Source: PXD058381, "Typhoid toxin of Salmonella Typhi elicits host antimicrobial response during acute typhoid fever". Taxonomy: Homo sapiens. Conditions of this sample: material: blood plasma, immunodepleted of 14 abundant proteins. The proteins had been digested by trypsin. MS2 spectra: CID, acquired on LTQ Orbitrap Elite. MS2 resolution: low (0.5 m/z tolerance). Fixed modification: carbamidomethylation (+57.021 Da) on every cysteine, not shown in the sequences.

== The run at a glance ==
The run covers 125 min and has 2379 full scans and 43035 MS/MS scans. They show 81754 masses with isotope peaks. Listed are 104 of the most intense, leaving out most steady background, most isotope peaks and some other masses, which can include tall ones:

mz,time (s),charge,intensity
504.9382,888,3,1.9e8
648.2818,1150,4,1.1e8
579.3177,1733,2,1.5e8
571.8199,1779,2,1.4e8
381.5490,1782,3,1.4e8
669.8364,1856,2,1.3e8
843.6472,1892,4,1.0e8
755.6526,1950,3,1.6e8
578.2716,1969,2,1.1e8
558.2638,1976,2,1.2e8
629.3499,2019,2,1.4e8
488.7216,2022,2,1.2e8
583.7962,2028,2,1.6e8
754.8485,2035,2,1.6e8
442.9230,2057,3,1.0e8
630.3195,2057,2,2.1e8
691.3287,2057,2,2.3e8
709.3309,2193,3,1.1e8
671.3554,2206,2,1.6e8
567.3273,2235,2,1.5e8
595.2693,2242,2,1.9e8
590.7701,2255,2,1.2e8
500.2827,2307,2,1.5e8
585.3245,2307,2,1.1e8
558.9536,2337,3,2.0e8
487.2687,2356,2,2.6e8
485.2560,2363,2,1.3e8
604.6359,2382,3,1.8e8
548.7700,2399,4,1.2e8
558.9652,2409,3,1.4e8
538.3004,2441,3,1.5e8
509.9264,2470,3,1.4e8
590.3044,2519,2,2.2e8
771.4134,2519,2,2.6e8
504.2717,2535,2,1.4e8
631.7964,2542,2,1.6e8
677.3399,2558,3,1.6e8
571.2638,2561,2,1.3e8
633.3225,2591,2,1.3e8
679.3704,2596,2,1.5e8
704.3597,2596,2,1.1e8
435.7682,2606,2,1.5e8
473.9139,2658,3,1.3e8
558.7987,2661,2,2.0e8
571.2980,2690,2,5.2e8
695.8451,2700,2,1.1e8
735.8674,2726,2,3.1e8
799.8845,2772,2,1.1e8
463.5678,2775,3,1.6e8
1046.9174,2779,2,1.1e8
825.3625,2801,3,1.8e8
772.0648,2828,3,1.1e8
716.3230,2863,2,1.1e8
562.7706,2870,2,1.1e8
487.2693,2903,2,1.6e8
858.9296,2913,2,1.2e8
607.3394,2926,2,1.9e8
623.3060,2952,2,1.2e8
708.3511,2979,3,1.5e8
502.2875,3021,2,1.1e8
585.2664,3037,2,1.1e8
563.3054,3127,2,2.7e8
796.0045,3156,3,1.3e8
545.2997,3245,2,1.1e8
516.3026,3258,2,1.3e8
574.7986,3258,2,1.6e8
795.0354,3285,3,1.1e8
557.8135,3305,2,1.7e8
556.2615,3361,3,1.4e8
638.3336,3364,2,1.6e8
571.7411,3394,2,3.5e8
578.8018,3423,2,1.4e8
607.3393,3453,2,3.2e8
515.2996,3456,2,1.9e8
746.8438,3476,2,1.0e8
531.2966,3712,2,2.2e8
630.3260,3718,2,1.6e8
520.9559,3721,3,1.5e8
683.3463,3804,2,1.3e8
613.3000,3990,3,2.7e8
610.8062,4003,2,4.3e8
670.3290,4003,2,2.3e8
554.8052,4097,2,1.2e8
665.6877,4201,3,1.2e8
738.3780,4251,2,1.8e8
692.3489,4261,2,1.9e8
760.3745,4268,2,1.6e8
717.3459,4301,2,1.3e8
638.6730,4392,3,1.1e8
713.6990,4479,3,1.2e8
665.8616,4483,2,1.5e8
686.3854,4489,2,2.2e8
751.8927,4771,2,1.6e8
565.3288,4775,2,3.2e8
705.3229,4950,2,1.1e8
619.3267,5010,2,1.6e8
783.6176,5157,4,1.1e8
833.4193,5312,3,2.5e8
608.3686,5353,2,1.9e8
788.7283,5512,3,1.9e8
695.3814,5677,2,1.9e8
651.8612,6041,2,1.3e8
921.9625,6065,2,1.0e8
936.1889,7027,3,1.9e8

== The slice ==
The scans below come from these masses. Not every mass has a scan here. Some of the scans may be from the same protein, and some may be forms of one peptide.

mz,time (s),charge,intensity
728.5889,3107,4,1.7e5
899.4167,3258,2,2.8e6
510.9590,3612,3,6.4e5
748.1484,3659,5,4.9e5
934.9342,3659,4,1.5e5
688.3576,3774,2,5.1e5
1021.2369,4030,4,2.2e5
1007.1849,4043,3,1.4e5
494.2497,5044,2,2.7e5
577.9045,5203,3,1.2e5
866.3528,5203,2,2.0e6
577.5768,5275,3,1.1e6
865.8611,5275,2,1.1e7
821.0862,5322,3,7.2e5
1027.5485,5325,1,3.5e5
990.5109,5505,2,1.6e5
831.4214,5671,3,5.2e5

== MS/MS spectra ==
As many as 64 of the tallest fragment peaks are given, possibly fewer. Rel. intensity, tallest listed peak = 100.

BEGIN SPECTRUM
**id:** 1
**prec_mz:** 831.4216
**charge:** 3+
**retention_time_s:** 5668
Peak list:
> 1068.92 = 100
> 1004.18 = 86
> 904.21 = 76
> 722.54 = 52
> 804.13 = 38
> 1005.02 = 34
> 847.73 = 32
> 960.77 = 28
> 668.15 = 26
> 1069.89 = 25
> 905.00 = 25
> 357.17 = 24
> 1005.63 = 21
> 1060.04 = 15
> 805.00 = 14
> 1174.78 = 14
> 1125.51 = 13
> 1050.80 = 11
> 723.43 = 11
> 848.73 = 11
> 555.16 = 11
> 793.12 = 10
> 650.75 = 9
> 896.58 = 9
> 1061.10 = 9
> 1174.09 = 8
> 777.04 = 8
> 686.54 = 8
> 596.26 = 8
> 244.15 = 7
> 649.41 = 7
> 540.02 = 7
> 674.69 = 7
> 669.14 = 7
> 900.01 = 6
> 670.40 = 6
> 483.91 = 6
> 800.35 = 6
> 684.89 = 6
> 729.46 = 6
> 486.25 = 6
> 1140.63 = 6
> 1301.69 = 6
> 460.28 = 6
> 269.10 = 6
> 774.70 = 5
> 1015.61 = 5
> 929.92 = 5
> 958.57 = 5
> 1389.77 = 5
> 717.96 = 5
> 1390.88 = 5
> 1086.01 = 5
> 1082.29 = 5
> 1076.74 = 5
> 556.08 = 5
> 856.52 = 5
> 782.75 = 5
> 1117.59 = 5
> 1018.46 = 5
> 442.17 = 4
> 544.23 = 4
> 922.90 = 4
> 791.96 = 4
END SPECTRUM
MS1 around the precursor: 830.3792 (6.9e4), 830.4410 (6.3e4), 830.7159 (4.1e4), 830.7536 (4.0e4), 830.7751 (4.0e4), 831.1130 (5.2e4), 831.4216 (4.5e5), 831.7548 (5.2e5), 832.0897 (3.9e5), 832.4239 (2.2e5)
Interpretation: [+27.9949]-TNLESILSYPKDFTCVHQALK
Posterior probability: 0.75
Other contenders: T[+27.9949]NLESILSYPKDFTCVHQALK, 0.10; something unlisted, 0.15
Localization is not certain.
From: Plasma protease C1 inhibitor (SERPING1, P05155)
Explained peaks, assuming the first: 596.26 = y5 | 722.54 = y12²⁺ | 804.13 = y13²⁺ | 847.73 = y14²⁺ | 904.21 = y15²⁺ | 960.77 = y16²⁺ | 1004.18 = y17²⁺ | 1068.92 = y18²⁺ | 1125.51 = y19²⁺ | 244.15 = b2 | 357.17 = b3 | 486.25 = b4 | 1389.77 = b12 | 442.17 = y4-NH3 | 555.16 = b5-H2O | 668.15 = b6-H2O | 1060.04 = y18-NH3²⁺ or y18-H2O²⁺ | 556.08 = b5-H2O iso1 | 669.14 = b6-H2O iso1 | 1390.88 = b12 iso1

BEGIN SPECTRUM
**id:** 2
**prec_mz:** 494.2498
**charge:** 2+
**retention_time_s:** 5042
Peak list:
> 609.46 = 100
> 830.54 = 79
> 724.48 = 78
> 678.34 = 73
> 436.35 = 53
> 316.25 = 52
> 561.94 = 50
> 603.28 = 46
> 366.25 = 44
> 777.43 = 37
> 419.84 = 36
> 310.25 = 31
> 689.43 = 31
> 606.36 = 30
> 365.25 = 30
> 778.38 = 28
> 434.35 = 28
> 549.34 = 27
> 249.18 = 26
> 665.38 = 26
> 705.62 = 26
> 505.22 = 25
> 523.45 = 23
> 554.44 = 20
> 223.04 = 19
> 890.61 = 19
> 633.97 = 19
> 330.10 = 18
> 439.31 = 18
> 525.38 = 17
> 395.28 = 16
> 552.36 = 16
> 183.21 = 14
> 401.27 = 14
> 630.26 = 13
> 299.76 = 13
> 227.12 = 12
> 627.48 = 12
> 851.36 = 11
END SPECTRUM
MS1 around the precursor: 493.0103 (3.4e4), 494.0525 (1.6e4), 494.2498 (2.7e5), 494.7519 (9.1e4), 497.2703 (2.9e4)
Interpretation: PLVEDMQR
Posterior probability: 0.99
From: Apolipoprotein E (APOE, P02649)
Explained peaks: 434.35 = y3 | 549.34 = y4 | 678.34 = y5 | 777.43 = y6 | 890.61 = y7 | 310.25 = b3 | 439.31 = b4 | 554.44 = b5 | 183.21 = a2

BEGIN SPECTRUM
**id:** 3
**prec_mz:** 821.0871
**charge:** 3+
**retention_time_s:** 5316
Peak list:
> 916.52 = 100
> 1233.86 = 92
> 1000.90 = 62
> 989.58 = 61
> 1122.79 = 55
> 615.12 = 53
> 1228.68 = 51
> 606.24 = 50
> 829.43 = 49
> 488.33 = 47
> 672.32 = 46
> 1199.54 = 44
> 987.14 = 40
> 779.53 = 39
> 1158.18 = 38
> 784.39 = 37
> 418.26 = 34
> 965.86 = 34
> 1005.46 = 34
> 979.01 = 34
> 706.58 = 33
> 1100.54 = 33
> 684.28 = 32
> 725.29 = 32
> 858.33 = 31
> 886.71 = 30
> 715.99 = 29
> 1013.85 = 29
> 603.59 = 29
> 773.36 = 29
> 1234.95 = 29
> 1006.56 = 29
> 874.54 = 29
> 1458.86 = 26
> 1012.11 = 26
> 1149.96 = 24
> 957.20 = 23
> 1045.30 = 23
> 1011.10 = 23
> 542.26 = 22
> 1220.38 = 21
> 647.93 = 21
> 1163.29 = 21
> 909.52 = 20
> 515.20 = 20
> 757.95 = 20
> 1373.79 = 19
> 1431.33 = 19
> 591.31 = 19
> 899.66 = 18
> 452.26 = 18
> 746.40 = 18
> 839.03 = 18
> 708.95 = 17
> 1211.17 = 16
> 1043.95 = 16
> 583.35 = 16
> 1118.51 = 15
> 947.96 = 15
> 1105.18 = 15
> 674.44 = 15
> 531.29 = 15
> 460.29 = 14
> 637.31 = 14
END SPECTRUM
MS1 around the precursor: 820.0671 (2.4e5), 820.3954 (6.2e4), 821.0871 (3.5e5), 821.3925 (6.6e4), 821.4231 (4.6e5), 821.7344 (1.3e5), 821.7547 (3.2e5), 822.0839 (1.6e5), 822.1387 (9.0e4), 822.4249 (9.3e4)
Interpretation: [+27.9949]-LGPHAGDVEGHLSFLEKDLRDK
Posterior probability: 0.35
Other contenders: something unlisted, 0.65
From: Apolipoprotein A-IV (APOA4, P06727), if the peptide is right
Explained peaks: 418.26 = y3 | 531.29 = y4 | 452.26 = y7²⁺ | 779.53 = y13²⁺ | 965.86 = b18²⁺ | 1100.54 = b20²⁺ | 1158.18 = b21²⁺ | 899.66 = b17-H2O²⁺ | 957.20 = b18-H2O²⁺ | 606.24 = b12²⁺ or b17³⁺

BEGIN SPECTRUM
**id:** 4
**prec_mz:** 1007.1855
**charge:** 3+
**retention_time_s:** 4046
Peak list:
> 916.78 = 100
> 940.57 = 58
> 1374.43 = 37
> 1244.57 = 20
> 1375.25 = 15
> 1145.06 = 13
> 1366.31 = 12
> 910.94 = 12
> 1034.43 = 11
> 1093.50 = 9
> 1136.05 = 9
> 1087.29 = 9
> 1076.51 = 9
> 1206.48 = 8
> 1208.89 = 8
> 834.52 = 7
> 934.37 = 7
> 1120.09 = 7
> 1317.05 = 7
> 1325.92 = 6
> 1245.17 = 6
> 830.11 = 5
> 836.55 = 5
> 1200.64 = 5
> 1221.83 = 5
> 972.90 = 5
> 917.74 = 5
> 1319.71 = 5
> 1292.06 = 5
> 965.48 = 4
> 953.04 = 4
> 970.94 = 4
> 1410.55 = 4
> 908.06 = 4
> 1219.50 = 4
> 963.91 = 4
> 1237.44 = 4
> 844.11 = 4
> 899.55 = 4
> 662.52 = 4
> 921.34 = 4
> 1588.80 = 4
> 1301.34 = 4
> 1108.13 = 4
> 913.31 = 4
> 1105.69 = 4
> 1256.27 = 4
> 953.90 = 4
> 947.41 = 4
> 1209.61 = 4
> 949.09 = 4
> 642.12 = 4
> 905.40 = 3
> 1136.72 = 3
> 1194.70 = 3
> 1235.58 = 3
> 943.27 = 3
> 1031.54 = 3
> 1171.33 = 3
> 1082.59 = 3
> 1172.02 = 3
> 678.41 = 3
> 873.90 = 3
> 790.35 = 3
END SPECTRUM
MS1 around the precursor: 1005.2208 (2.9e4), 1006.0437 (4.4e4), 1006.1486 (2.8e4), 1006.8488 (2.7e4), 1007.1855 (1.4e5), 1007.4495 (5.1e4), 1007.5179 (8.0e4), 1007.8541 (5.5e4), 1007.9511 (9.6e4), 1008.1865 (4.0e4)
Interpretation: SLAPYAQDTQEKLNHQLEGLTFQMKK via the M+1 peak
Posterior probability: 0.50
Other contenders: SLAPYAQDTQ[+0.9840]EKLNHQLEGLTFQMKK, 0.20; SLAPYAQDTQEKLN[+0.9840]HQLEGLTFQMKK, 0.10; something unlisted, 0.20
A deamidated peptide is hard to tell from a heavier isotope of the unmodified one.
From: Apolipoprotein A-IV (APOA4, P06727), if the peptide is right
Explained peaks, assuming the first: 1194.70 = y10 | 844.11 = y14²⁺ | 908.06 = y15²⁺ | 1087.29 = y18²⁺ | 1145.06 = y19²⁺ | 1244.57 = y21²⁺ | 1374.43 = y23²⁺ | 916.78 = y23³⁺ | 940.57 = y24³⁺ | 947.41 = b9 | 1034.43 = b18²⁺ | 910.94 = y23-NH3³⁺ or y23-H2O³⁺ | 1136.05 = y19-NH3²⁺ or y19-H2O²⁺

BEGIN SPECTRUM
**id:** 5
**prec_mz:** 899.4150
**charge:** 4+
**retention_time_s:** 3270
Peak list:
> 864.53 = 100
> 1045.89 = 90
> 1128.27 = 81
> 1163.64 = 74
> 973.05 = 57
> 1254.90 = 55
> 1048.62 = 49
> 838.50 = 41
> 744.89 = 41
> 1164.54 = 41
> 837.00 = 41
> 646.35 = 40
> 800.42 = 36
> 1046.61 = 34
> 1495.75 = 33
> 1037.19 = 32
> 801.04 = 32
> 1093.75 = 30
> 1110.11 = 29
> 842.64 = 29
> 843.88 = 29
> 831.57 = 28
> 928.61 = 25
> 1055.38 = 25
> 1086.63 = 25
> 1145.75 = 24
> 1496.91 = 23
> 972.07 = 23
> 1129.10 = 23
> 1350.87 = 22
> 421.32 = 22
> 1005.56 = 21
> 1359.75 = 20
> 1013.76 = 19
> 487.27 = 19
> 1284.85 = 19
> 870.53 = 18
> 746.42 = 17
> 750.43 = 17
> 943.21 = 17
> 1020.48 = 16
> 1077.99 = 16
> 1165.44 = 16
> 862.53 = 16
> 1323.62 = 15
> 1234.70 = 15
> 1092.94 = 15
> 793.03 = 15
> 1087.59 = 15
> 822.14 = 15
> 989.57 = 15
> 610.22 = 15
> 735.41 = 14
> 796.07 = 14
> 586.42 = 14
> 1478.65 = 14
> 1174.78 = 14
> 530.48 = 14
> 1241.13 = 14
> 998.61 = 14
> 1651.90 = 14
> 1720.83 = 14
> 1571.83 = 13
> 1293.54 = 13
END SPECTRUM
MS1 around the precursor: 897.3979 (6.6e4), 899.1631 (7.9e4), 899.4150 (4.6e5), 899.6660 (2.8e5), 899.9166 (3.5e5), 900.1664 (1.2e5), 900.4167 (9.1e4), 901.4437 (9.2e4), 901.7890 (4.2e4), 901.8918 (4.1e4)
Interpretation: VLN[+0.9840]CDKQEVCEEFSQQLNSNGCITQQVHTK
Posterior probability: 0.40
Other contenders: VLNCDKQEVCEEFSQQLNSNGCITQQVHTK via the M+1 peak, 0.20; VLNCDKQ[+0.9840]EVCEEFSQQLNSNGCITQQVHTK, 0.20; VLNCDKQEVCEEFSQ[+0.9840]QLNSNGCITQQVHTK, 0.05; something unlisted, 0.15
From: Pregnancy zone protein (PZP, P20742)
Explained peaks, assuming the first: 586.42 = y10²⁺ | 800.42 = y14²⁺ | 864.53 = y15²⁺ | 928.61 = y16²⁺ | 972.07 = y17²⁺ | 1045.89 = y18²⁺ | 1110.11 = y19²⁺ | 1174.78 = y20²⁺ | 1254.90 = y21²⁺ | 837.00 = y21³⁺ | 1128.27 = y28³⁺ | 870.53 = b14²⁺ | 998.61 = b16²⁺ | 1055.38 = b17²⁺ | 1241.13 = b21²⁺ | 989.57 = b16-H2O²⁺ | 421.32 = y7²⁺ or b7-H2O²⁺ | 1359.75 = y23-H2O²⁺ or b11-NH3

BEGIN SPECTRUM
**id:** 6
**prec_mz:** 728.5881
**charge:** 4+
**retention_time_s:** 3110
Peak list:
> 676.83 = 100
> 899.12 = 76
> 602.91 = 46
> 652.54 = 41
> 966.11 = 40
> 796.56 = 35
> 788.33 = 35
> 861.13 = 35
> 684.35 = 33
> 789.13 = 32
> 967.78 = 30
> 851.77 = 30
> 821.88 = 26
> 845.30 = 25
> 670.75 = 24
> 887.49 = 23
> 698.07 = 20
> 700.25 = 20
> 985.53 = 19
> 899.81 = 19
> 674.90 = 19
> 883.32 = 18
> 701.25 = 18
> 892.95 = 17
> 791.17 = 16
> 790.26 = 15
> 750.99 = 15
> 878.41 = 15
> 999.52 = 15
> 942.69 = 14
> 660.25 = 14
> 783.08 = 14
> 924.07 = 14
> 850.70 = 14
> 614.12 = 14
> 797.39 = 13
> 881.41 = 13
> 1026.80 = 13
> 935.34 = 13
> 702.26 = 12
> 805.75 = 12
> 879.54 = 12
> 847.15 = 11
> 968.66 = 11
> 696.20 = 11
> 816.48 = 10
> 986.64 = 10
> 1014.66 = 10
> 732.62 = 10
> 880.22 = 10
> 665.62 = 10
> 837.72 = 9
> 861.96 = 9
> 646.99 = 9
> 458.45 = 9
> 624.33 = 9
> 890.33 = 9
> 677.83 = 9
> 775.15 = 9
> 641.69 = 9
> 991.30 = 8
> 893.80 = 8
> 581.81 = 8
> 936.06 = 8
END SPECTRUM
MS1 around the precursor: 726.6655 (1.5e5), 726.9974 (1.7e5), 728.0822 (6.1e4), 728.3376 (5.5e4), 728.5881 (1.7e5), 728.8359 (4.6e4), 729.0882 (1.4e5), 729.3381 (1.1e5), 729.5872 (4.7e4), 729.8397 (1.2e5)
Interpretation: unidentified

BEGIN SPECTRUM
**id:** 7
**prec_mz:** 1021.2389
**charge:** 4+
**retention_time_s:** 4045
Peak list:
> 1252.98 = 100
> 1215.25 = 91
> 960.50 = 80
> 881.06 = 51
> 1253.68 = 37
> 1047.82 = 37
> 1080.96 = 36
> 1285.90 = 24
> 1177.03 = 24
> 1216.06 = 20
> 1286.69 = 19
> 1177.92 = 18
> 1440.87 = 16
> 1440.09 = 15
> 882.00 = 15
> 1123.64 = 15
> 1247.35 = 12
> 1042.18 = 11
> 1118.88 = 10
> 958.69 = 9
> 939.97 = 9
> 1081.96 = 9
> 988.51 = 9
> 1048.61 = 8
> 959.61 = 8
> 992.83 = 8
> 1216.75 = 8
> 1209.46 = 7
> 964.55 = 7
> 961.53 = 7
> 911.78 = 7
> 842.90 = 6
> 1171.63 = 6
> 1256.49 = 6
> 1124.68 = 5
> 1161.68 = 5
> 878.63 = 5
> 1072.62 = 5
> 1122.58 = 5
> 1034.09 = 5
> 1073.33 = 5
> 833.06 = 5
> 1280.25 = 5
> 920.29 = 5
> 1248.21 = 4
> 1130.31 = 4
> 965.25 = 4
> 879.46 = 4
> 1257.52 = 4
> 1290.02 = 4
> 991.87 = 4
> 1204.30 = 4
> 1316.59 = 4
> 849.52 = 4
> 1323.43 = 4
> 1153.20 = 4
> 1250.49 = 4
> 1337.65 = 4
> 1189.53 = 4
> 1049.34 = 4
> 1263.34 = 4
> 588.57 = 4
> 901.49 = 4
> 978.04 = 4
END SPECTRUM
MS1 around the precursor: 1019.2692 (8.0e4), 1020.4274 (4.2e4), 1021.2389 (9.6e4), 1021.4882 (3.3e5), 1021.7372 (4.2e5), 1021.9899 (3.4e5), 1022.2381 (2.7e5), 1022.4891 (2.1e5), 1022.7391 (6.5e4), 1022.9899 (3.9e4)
Interpretation: NLVINCEVFDPQEHENINGVPPHLGHPFHWGGHER
Posterior probability: 0.90
From: Histidine-rich glycoprotein (HRG, P04196)
Explained peaks: 1122.58 = y9 | 1316.59 = y11 | 881.06 = y15²⁺ | 1440.09 = y25²⁺ | 960.50 = y25³⁺ | 1047.82 = y27³⁺ | 1080.96 = y28³⁺ | 1123.64 = y29³⁺ | 1215.25 = y31³⁺ | 1252.98 = y32³⁺ | 1285.90 = y33³⁺ | 1161.68 = b20²⁺ | 1253.68 = y22-H2O²⁺ | 1177.03 = y30³⁺ or b30³⁺

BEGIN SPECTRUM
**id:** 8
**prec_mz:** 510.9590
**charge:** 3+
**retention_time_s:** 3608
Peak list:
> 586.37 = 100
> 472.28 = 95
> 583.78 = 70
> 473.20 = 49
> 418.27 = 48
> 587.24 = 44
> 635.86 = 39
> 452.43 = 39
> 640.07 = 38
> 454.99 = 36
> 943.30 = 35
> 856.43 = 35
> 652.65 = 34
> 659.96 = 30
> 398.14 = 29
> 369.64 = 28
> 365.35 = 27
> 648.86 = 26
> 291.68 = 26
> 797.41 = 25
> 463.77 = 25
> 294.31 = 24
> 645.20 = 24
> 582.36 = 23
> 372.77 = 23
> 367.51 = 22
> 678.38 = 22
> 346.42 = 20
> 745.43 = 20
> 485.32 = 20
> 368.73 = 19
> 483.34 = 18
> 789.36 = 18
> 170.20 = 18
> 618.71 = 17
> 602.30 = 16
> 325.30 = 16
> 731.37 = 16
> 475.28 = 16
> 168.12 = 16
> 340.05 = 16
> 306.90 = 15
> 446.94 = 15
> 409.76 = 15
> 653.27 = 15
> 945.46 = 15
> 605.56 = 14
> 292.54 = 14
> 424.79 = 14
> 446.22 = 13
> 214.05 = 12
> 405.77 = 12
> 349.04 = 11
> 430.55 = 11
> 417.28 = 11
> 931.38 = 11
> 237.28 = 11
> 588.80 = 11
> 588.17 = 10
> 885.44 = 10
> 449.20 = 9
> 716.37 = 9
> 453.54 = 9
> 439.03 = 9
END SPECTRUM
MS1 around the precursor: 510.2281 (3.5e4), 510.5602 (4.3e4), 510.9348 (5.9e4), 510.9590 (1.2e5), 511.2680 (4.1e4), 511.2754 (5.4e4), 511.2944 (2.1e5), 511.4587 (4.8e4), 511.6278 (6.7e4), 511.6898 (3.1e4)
Interpretation: no reliable match

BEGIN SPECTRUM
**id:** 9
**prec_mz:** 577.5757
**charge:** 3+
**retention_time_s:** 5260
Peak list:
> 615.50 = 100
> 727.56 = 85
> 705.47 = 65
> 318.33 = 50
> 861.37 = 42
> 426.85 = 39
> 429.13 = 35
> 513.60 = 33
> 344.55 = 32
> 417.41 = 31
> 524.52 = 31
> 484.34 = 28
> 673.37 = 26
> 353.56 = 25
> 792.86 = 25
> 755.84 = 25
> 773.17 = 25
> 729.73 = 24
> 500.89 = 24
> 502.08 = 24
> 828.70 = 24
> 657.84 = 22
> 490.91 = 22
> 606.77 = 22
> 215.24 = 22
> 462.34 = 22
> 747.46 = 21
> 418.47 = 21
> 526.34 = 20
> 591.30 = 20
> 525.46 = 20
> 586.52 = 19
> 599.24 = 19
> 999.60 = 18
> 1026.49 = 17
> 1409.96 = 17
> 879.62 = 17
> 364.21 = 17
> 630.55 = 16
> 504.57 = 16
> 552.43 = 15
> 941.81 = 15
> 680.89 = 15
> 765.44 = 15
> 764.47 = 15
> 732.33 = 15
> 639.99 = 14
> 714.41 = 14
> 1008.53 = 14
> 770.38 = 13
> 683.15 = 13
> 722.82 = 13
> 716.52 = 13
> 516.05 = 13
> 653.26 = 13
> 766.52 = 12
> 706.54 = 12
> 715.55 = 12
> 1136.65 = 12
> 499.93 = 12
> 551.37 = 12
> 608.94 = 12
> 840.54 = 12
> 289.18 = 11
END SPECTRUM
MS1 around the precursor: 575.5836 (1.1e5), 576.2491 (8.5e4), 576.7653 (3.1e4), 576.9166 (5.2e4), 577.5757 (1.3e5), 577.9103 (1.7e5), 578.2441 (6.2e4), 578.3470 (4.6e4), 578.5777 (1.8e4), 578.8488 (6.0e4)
Interpretation: ADSPMDDFFQCVNGK
Posterior probability: 0.99
From: Complement factor I (CFI, P05156)
Explained peaks: 318.33 = y3 | 417.41 = y4 | 705.47 = y6 | 353.56 = y6²⁺ | 426.85 = y7²⁺ | 999.60 = y8 | 615.50 = y10²⁺ | 680.89 = y11²⁺ | 729.73 = y12²⁺ | 773.17 = y13²⁺ | 732.33 = b7 | 879.62 = b8 | 1026.49 = b9 | 513.60 = b9²⁺ | 657.84 = b11²⁺ | 792.86 = b14²⁺ | 484.34 = b5-H2O | 599.24 = b6-H2O | 1008.53 = b9-H2O | 706.54 = y6 iso1

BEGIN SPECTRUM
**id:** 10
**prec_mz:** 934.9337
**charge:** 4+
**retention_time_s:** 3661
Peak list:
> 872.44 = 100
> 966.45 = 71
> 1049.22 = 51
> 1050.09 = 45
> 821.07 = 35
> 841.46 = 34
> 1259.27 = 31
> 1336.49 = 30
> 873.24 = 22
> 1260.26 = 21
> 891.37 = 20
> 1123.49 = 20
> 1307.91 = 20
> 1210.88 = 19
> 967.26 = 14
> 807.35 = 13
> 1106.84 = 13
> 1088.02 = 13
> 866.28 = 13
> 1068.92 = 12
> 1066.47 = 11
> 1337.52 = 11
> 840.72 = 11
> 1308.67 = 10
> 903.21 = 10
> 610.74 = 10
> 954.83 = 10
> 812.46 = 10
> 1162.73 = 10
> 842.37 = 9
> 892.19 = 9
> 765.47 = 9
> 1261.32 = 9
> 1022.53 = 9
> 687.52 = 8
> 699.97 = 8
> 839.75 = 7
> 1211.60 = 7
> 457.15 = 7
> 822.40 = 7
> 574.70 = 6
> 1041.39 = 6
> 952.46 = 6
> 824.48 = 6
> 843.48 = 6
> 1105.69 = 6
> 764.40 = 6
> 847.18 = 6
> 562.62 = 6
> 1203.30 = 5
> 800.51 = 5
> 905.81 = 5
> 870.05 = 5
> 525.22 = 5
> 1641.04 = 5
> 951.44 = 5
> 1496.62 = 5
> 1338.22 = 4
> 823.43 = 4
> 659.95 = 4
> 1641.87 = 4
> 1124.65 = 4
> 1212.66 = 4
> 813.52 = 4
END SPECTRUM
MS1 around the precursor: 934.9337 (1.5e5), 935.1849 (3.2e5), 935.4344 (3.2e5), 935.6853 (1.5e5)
Interpretation: DHSHGPPLPQGPPPLLPMSCSSCQHATFGTNGAQR
Posterior probability: 0.90
From: Histidine-rich glycoprotein (HRG, P04196)
Explained peaks: 951.44 = y9 | 1022.53 = y10 | 1049.22 = y19²⁺ | 1105.69 = y20²⁺ | 1210.88 = y22²⁺ | 807.35 = y22³⁺ | 1259.27 = y23²⁺ | 839.75 = y23³⁺ | 1307.91 = y24²⁺ | 872.44 = y24³⁺ | 1336.49 = y25²⁺ | 966.45 = y27³⁺ | 1068.92 = y30³⁺ | 841.46 = b8 | 1066.47 = b10 | 1123.49 = b11 | 610.74 = b12²⁺ | 1641.04 = b16 | 821.07 = b16²⁺ | 891.37 = y16²⁺ or y25³⁺ | 842.37 = b8 iso1 | 1124.65 = b11 iso1 | 1641.87 = b16 iso1

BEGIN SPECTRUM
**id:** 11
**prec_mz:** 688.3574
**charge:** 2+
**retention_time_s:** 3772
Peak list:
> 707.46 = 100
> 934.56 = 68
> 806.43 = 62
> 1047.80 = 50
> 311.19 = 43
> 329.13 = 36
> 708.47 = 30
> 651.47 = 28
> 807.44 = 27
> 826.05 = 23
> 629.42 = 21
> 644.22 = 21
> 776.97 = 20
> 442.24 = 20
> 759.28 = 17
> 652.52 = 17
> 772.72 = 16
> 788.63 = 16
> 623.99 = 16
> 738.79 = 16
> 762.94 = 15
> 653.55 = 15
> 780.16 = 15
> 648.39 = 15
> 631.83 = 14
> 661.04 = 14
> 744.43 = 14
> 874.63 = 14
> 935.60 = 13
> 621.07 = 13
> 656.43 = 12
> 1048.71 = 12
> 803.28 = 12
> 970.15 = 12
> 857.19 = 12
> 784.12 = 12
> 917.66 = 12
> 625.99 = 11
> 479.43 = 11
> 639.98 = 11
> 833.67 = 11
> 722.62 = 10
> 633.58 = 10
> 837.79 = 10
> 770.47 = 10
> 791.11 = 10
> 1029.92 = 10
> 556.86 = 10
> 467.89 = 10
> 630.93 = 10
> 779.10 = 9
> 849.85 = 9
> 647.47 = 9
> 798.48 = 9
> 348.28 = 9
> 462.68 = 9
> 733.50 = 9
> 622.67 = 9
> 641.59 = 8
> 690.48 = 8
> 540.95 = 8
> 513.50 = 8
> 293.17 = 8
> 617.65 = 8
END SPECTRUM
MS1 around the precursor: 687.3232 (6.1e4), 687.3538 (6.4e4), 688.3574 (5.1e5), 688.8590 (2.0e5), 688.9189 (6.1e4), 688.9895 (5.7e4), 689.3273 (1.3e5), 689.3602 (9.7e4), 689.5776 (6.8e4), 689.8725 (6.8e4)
Interpretation: [+27.9949]-NSVIKVPMMNSK
Posterior probability: 0.85
Other contenders: something unlisted, 0.15
From: Plasma protease C1 inhibitor (SERPING1, P05155)
Explained peaks: 348.28 = y3 | 707.46 = y6 | 806.43 = y7 | 934.56 = y8 | 467.89 = y8²⁺ | 1047.80 = y9 | 617.65 = y11²⁺ | 329.13 = b3 | 442.24 = b4 | 311.19 = b3-H2O | 651.47 = b6-H2O | 708.47 = y6 iso1 | 807.44 = y7 iso1 | 935.60 = y8 iso1 | 1048.71 = y9 iso1

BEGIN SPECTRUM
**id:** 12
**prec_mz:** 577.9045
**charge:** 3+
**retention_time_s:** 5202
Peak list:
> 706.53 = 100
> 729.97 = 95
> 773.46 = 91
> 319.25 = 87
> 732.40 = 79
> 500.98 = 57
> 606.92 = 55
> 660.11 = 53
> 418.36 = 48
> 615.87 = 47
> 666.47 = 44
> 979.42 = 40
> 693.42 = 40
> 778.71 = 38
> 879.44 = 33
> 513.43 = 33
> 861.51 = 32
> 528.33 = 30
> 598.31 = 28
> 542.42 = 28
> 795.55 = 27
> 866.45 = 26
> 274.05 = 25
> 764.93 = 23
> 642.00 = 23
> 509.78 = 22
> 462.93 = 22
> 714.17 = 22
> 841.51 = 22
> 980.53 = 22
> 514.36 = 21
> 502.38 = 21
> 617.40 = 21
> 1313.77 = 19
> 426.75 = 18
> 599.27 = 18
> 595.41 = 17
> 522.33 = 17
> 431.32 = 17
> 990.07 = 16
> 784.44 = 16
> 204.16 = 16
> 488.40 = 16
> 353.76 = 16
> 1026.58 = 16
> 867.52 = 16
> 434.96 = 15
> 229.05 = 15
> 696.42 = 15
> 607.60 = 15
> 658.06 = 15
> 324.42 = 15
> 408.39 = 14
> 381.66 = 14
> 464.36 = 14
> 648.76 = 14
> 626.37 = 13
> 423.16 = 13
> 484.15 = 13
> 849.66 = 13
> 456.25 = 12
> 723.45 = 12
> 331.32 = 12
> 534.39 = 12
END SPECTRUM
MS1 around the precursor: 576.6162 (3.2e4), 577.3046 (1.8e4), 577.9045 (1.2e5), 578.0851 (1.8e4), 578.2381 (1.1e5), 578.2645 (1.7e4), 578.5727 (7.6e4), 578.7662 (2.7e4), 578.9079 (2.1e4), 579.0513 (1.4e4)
Compared with scan 9, the neutral mass is about 0.99 Da heavier. The peaks in common include scan 9's b7, b8, b9, b11²⁺, y6²⁺, y10²⁺, y12²⁺ and y13²⁺.
Interpretation: ADSPMDDFFQCVN[+0.9840]GK
Posterior probability: 0.98
From: Complement factor I (CFI, P05156)
Explained peaks: 204.16 = y2 | 319.25 = y3 | 418.36 = y4 | 706.53 = y6 | 353.76 = y6²⁺ | 500.98 = y8²⁺ | 615.87 = y10²⁺ | 729.97 = y12²⁺ | 773.46 = y13²⁺ | 502.38 = b5 | 617.40 = b6 | 732.40 = b7 | 879.44 = b8 | 1026.58 = b9 | 658.06 = b11²⁺ | 431.32 = b8-H2O²⁺ | 784.44 = b14-H2O²⁺

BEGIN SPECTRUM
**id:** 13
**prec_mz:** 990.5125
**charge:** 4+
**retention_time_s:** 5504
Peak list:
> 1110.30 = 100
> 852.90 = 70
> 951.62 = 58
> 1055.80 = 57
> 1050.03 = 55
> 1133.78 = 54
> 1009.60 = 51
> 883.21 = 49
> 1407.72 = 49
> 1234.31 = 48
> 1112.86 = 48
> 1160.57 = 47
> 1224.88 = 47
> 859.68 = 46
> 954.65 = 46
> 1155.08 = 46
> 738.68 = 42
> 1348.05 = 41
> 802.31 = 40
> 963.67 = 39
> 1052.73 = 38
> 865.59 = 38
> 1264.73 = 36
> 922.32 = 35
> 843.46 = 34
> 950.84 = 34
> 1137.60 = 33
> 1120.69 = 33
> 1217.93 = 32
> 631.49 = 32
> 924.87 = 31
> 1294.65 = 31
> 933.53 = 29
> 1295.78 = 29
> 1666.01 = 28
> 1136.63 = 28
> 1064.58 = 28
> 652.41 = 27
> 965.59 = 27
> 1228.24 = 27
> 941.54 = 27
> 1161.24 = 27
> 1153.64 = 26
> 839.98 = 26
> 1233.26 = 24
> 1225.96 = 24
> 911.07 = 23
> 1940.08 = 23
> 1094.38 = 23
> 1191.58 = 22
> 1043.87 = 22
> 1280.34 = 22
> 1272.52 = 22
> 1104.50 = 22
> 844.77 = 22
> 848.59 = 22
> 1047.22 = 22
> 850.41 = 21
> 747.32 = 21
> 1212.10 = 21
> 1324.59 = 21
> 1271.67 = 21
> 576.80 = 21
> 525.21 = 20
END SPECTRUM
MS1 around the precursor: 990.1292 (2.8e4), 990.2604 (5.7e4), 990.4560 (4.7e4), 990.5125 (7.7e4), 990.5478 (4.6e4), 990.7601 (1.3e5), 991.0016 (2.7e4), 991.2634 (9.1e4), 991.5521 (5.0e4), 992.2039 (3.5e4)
Interpretation: EAVEHLQKSELTQQLNALFQDKLGEVNTYAGDLQK via the M+1 peak
Posterior probability: 0.98
From: Apolipoprotein A-IV (APOA4, P06727)
Explained peaks: 631.49 = y6 | 1009.60 = y9 | 1294.65 = y12 | 1407.72 = y13 | 963.67 = y17²⁺ | 1055.80 = y19²⁺ | 1112.86 = y20²⁺ | 1233.26 = y22²⁺ | 865.59 = y23³⁺ | 1348.05 = y24²⁺ | 1094.38 = y29³⁺ | 1264.73 = b11 | 747.32 = b13²⁺ | 1155.08 = b20²⁺ | 1212.10 = b21²⁺ | 1110.30 = b29³⁺ | 1271.67 = b34³⁺ or y34-NH3³⁺ | 1295.78 = y12 iso1

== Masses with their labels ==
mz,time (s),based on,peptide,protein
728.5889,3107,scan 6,unknown,-
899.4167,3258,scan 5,VLN[+0.9840]CDKQEVCEEFSQQLNSNGCITQQVHTK (modification uncertain),PZP
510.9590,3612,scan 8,unknown,-
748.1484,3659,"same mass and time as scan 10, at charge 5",DHSHGPPLPQGPPPLLPMSCSSCQHATFGTNGAQR,HRG
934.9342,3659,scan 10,DHSHGPPLPQGPPPLLPMSCSSCQHATFGTNGAQR,HRG
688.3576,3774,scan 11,[+27.9949]-NSVIKVPMMNSK,SERPING1
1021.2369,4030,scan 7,NLVINCEVFDPQEHENINGVPPHLGHPFHWGGHER,HRG
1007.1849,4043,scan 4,SLAPYAQDTQEKLNHQLEGLTFQMKK via the M+1 peak (uncertain),"APOA4, if the peptide is right"
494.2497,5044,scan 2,PLVEDMQR,APOE
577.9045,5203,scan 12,ADSPMDDFFQCVN[+0.9840]GK,CFI
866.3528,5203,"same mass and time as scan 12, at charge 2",ADSPMDDFFQCVN[+0.9840]GK,CFI
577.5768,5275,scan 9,ADSPMDDFFQCVNGK,CFI
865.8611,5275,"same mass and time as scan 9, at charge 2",ADSPMDDFFQCVNGK,CFI
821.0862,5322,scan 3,[+27.9949]-LGPHAGDVEGHLSFLEKDLRDK (only a guess),"APOA4, if the peptide is right"
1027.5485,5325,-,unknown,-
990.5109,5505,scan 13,EAVEHLQKSELTQQLNALFQDKLGEVNTYAGDLQK via the M+1 peak,APOA4
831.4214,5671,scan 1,[+27.9949]-TNLESILSYPKDFTCVHQALK (site uncertain),SERPING1

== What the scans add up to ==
- Scans 1 and 11: 2 peptides of Plasma protease C1 inhibitor (SERPING1, P05155). These scans cover residues 191-211 and 317-328 of its 500 residues.
- Scans 7 and 10: 2 peptides of Histidine-rich glycoprotein (HRG, P04196). These scans cover residues 236-270 and 305-339 of its 525 residues.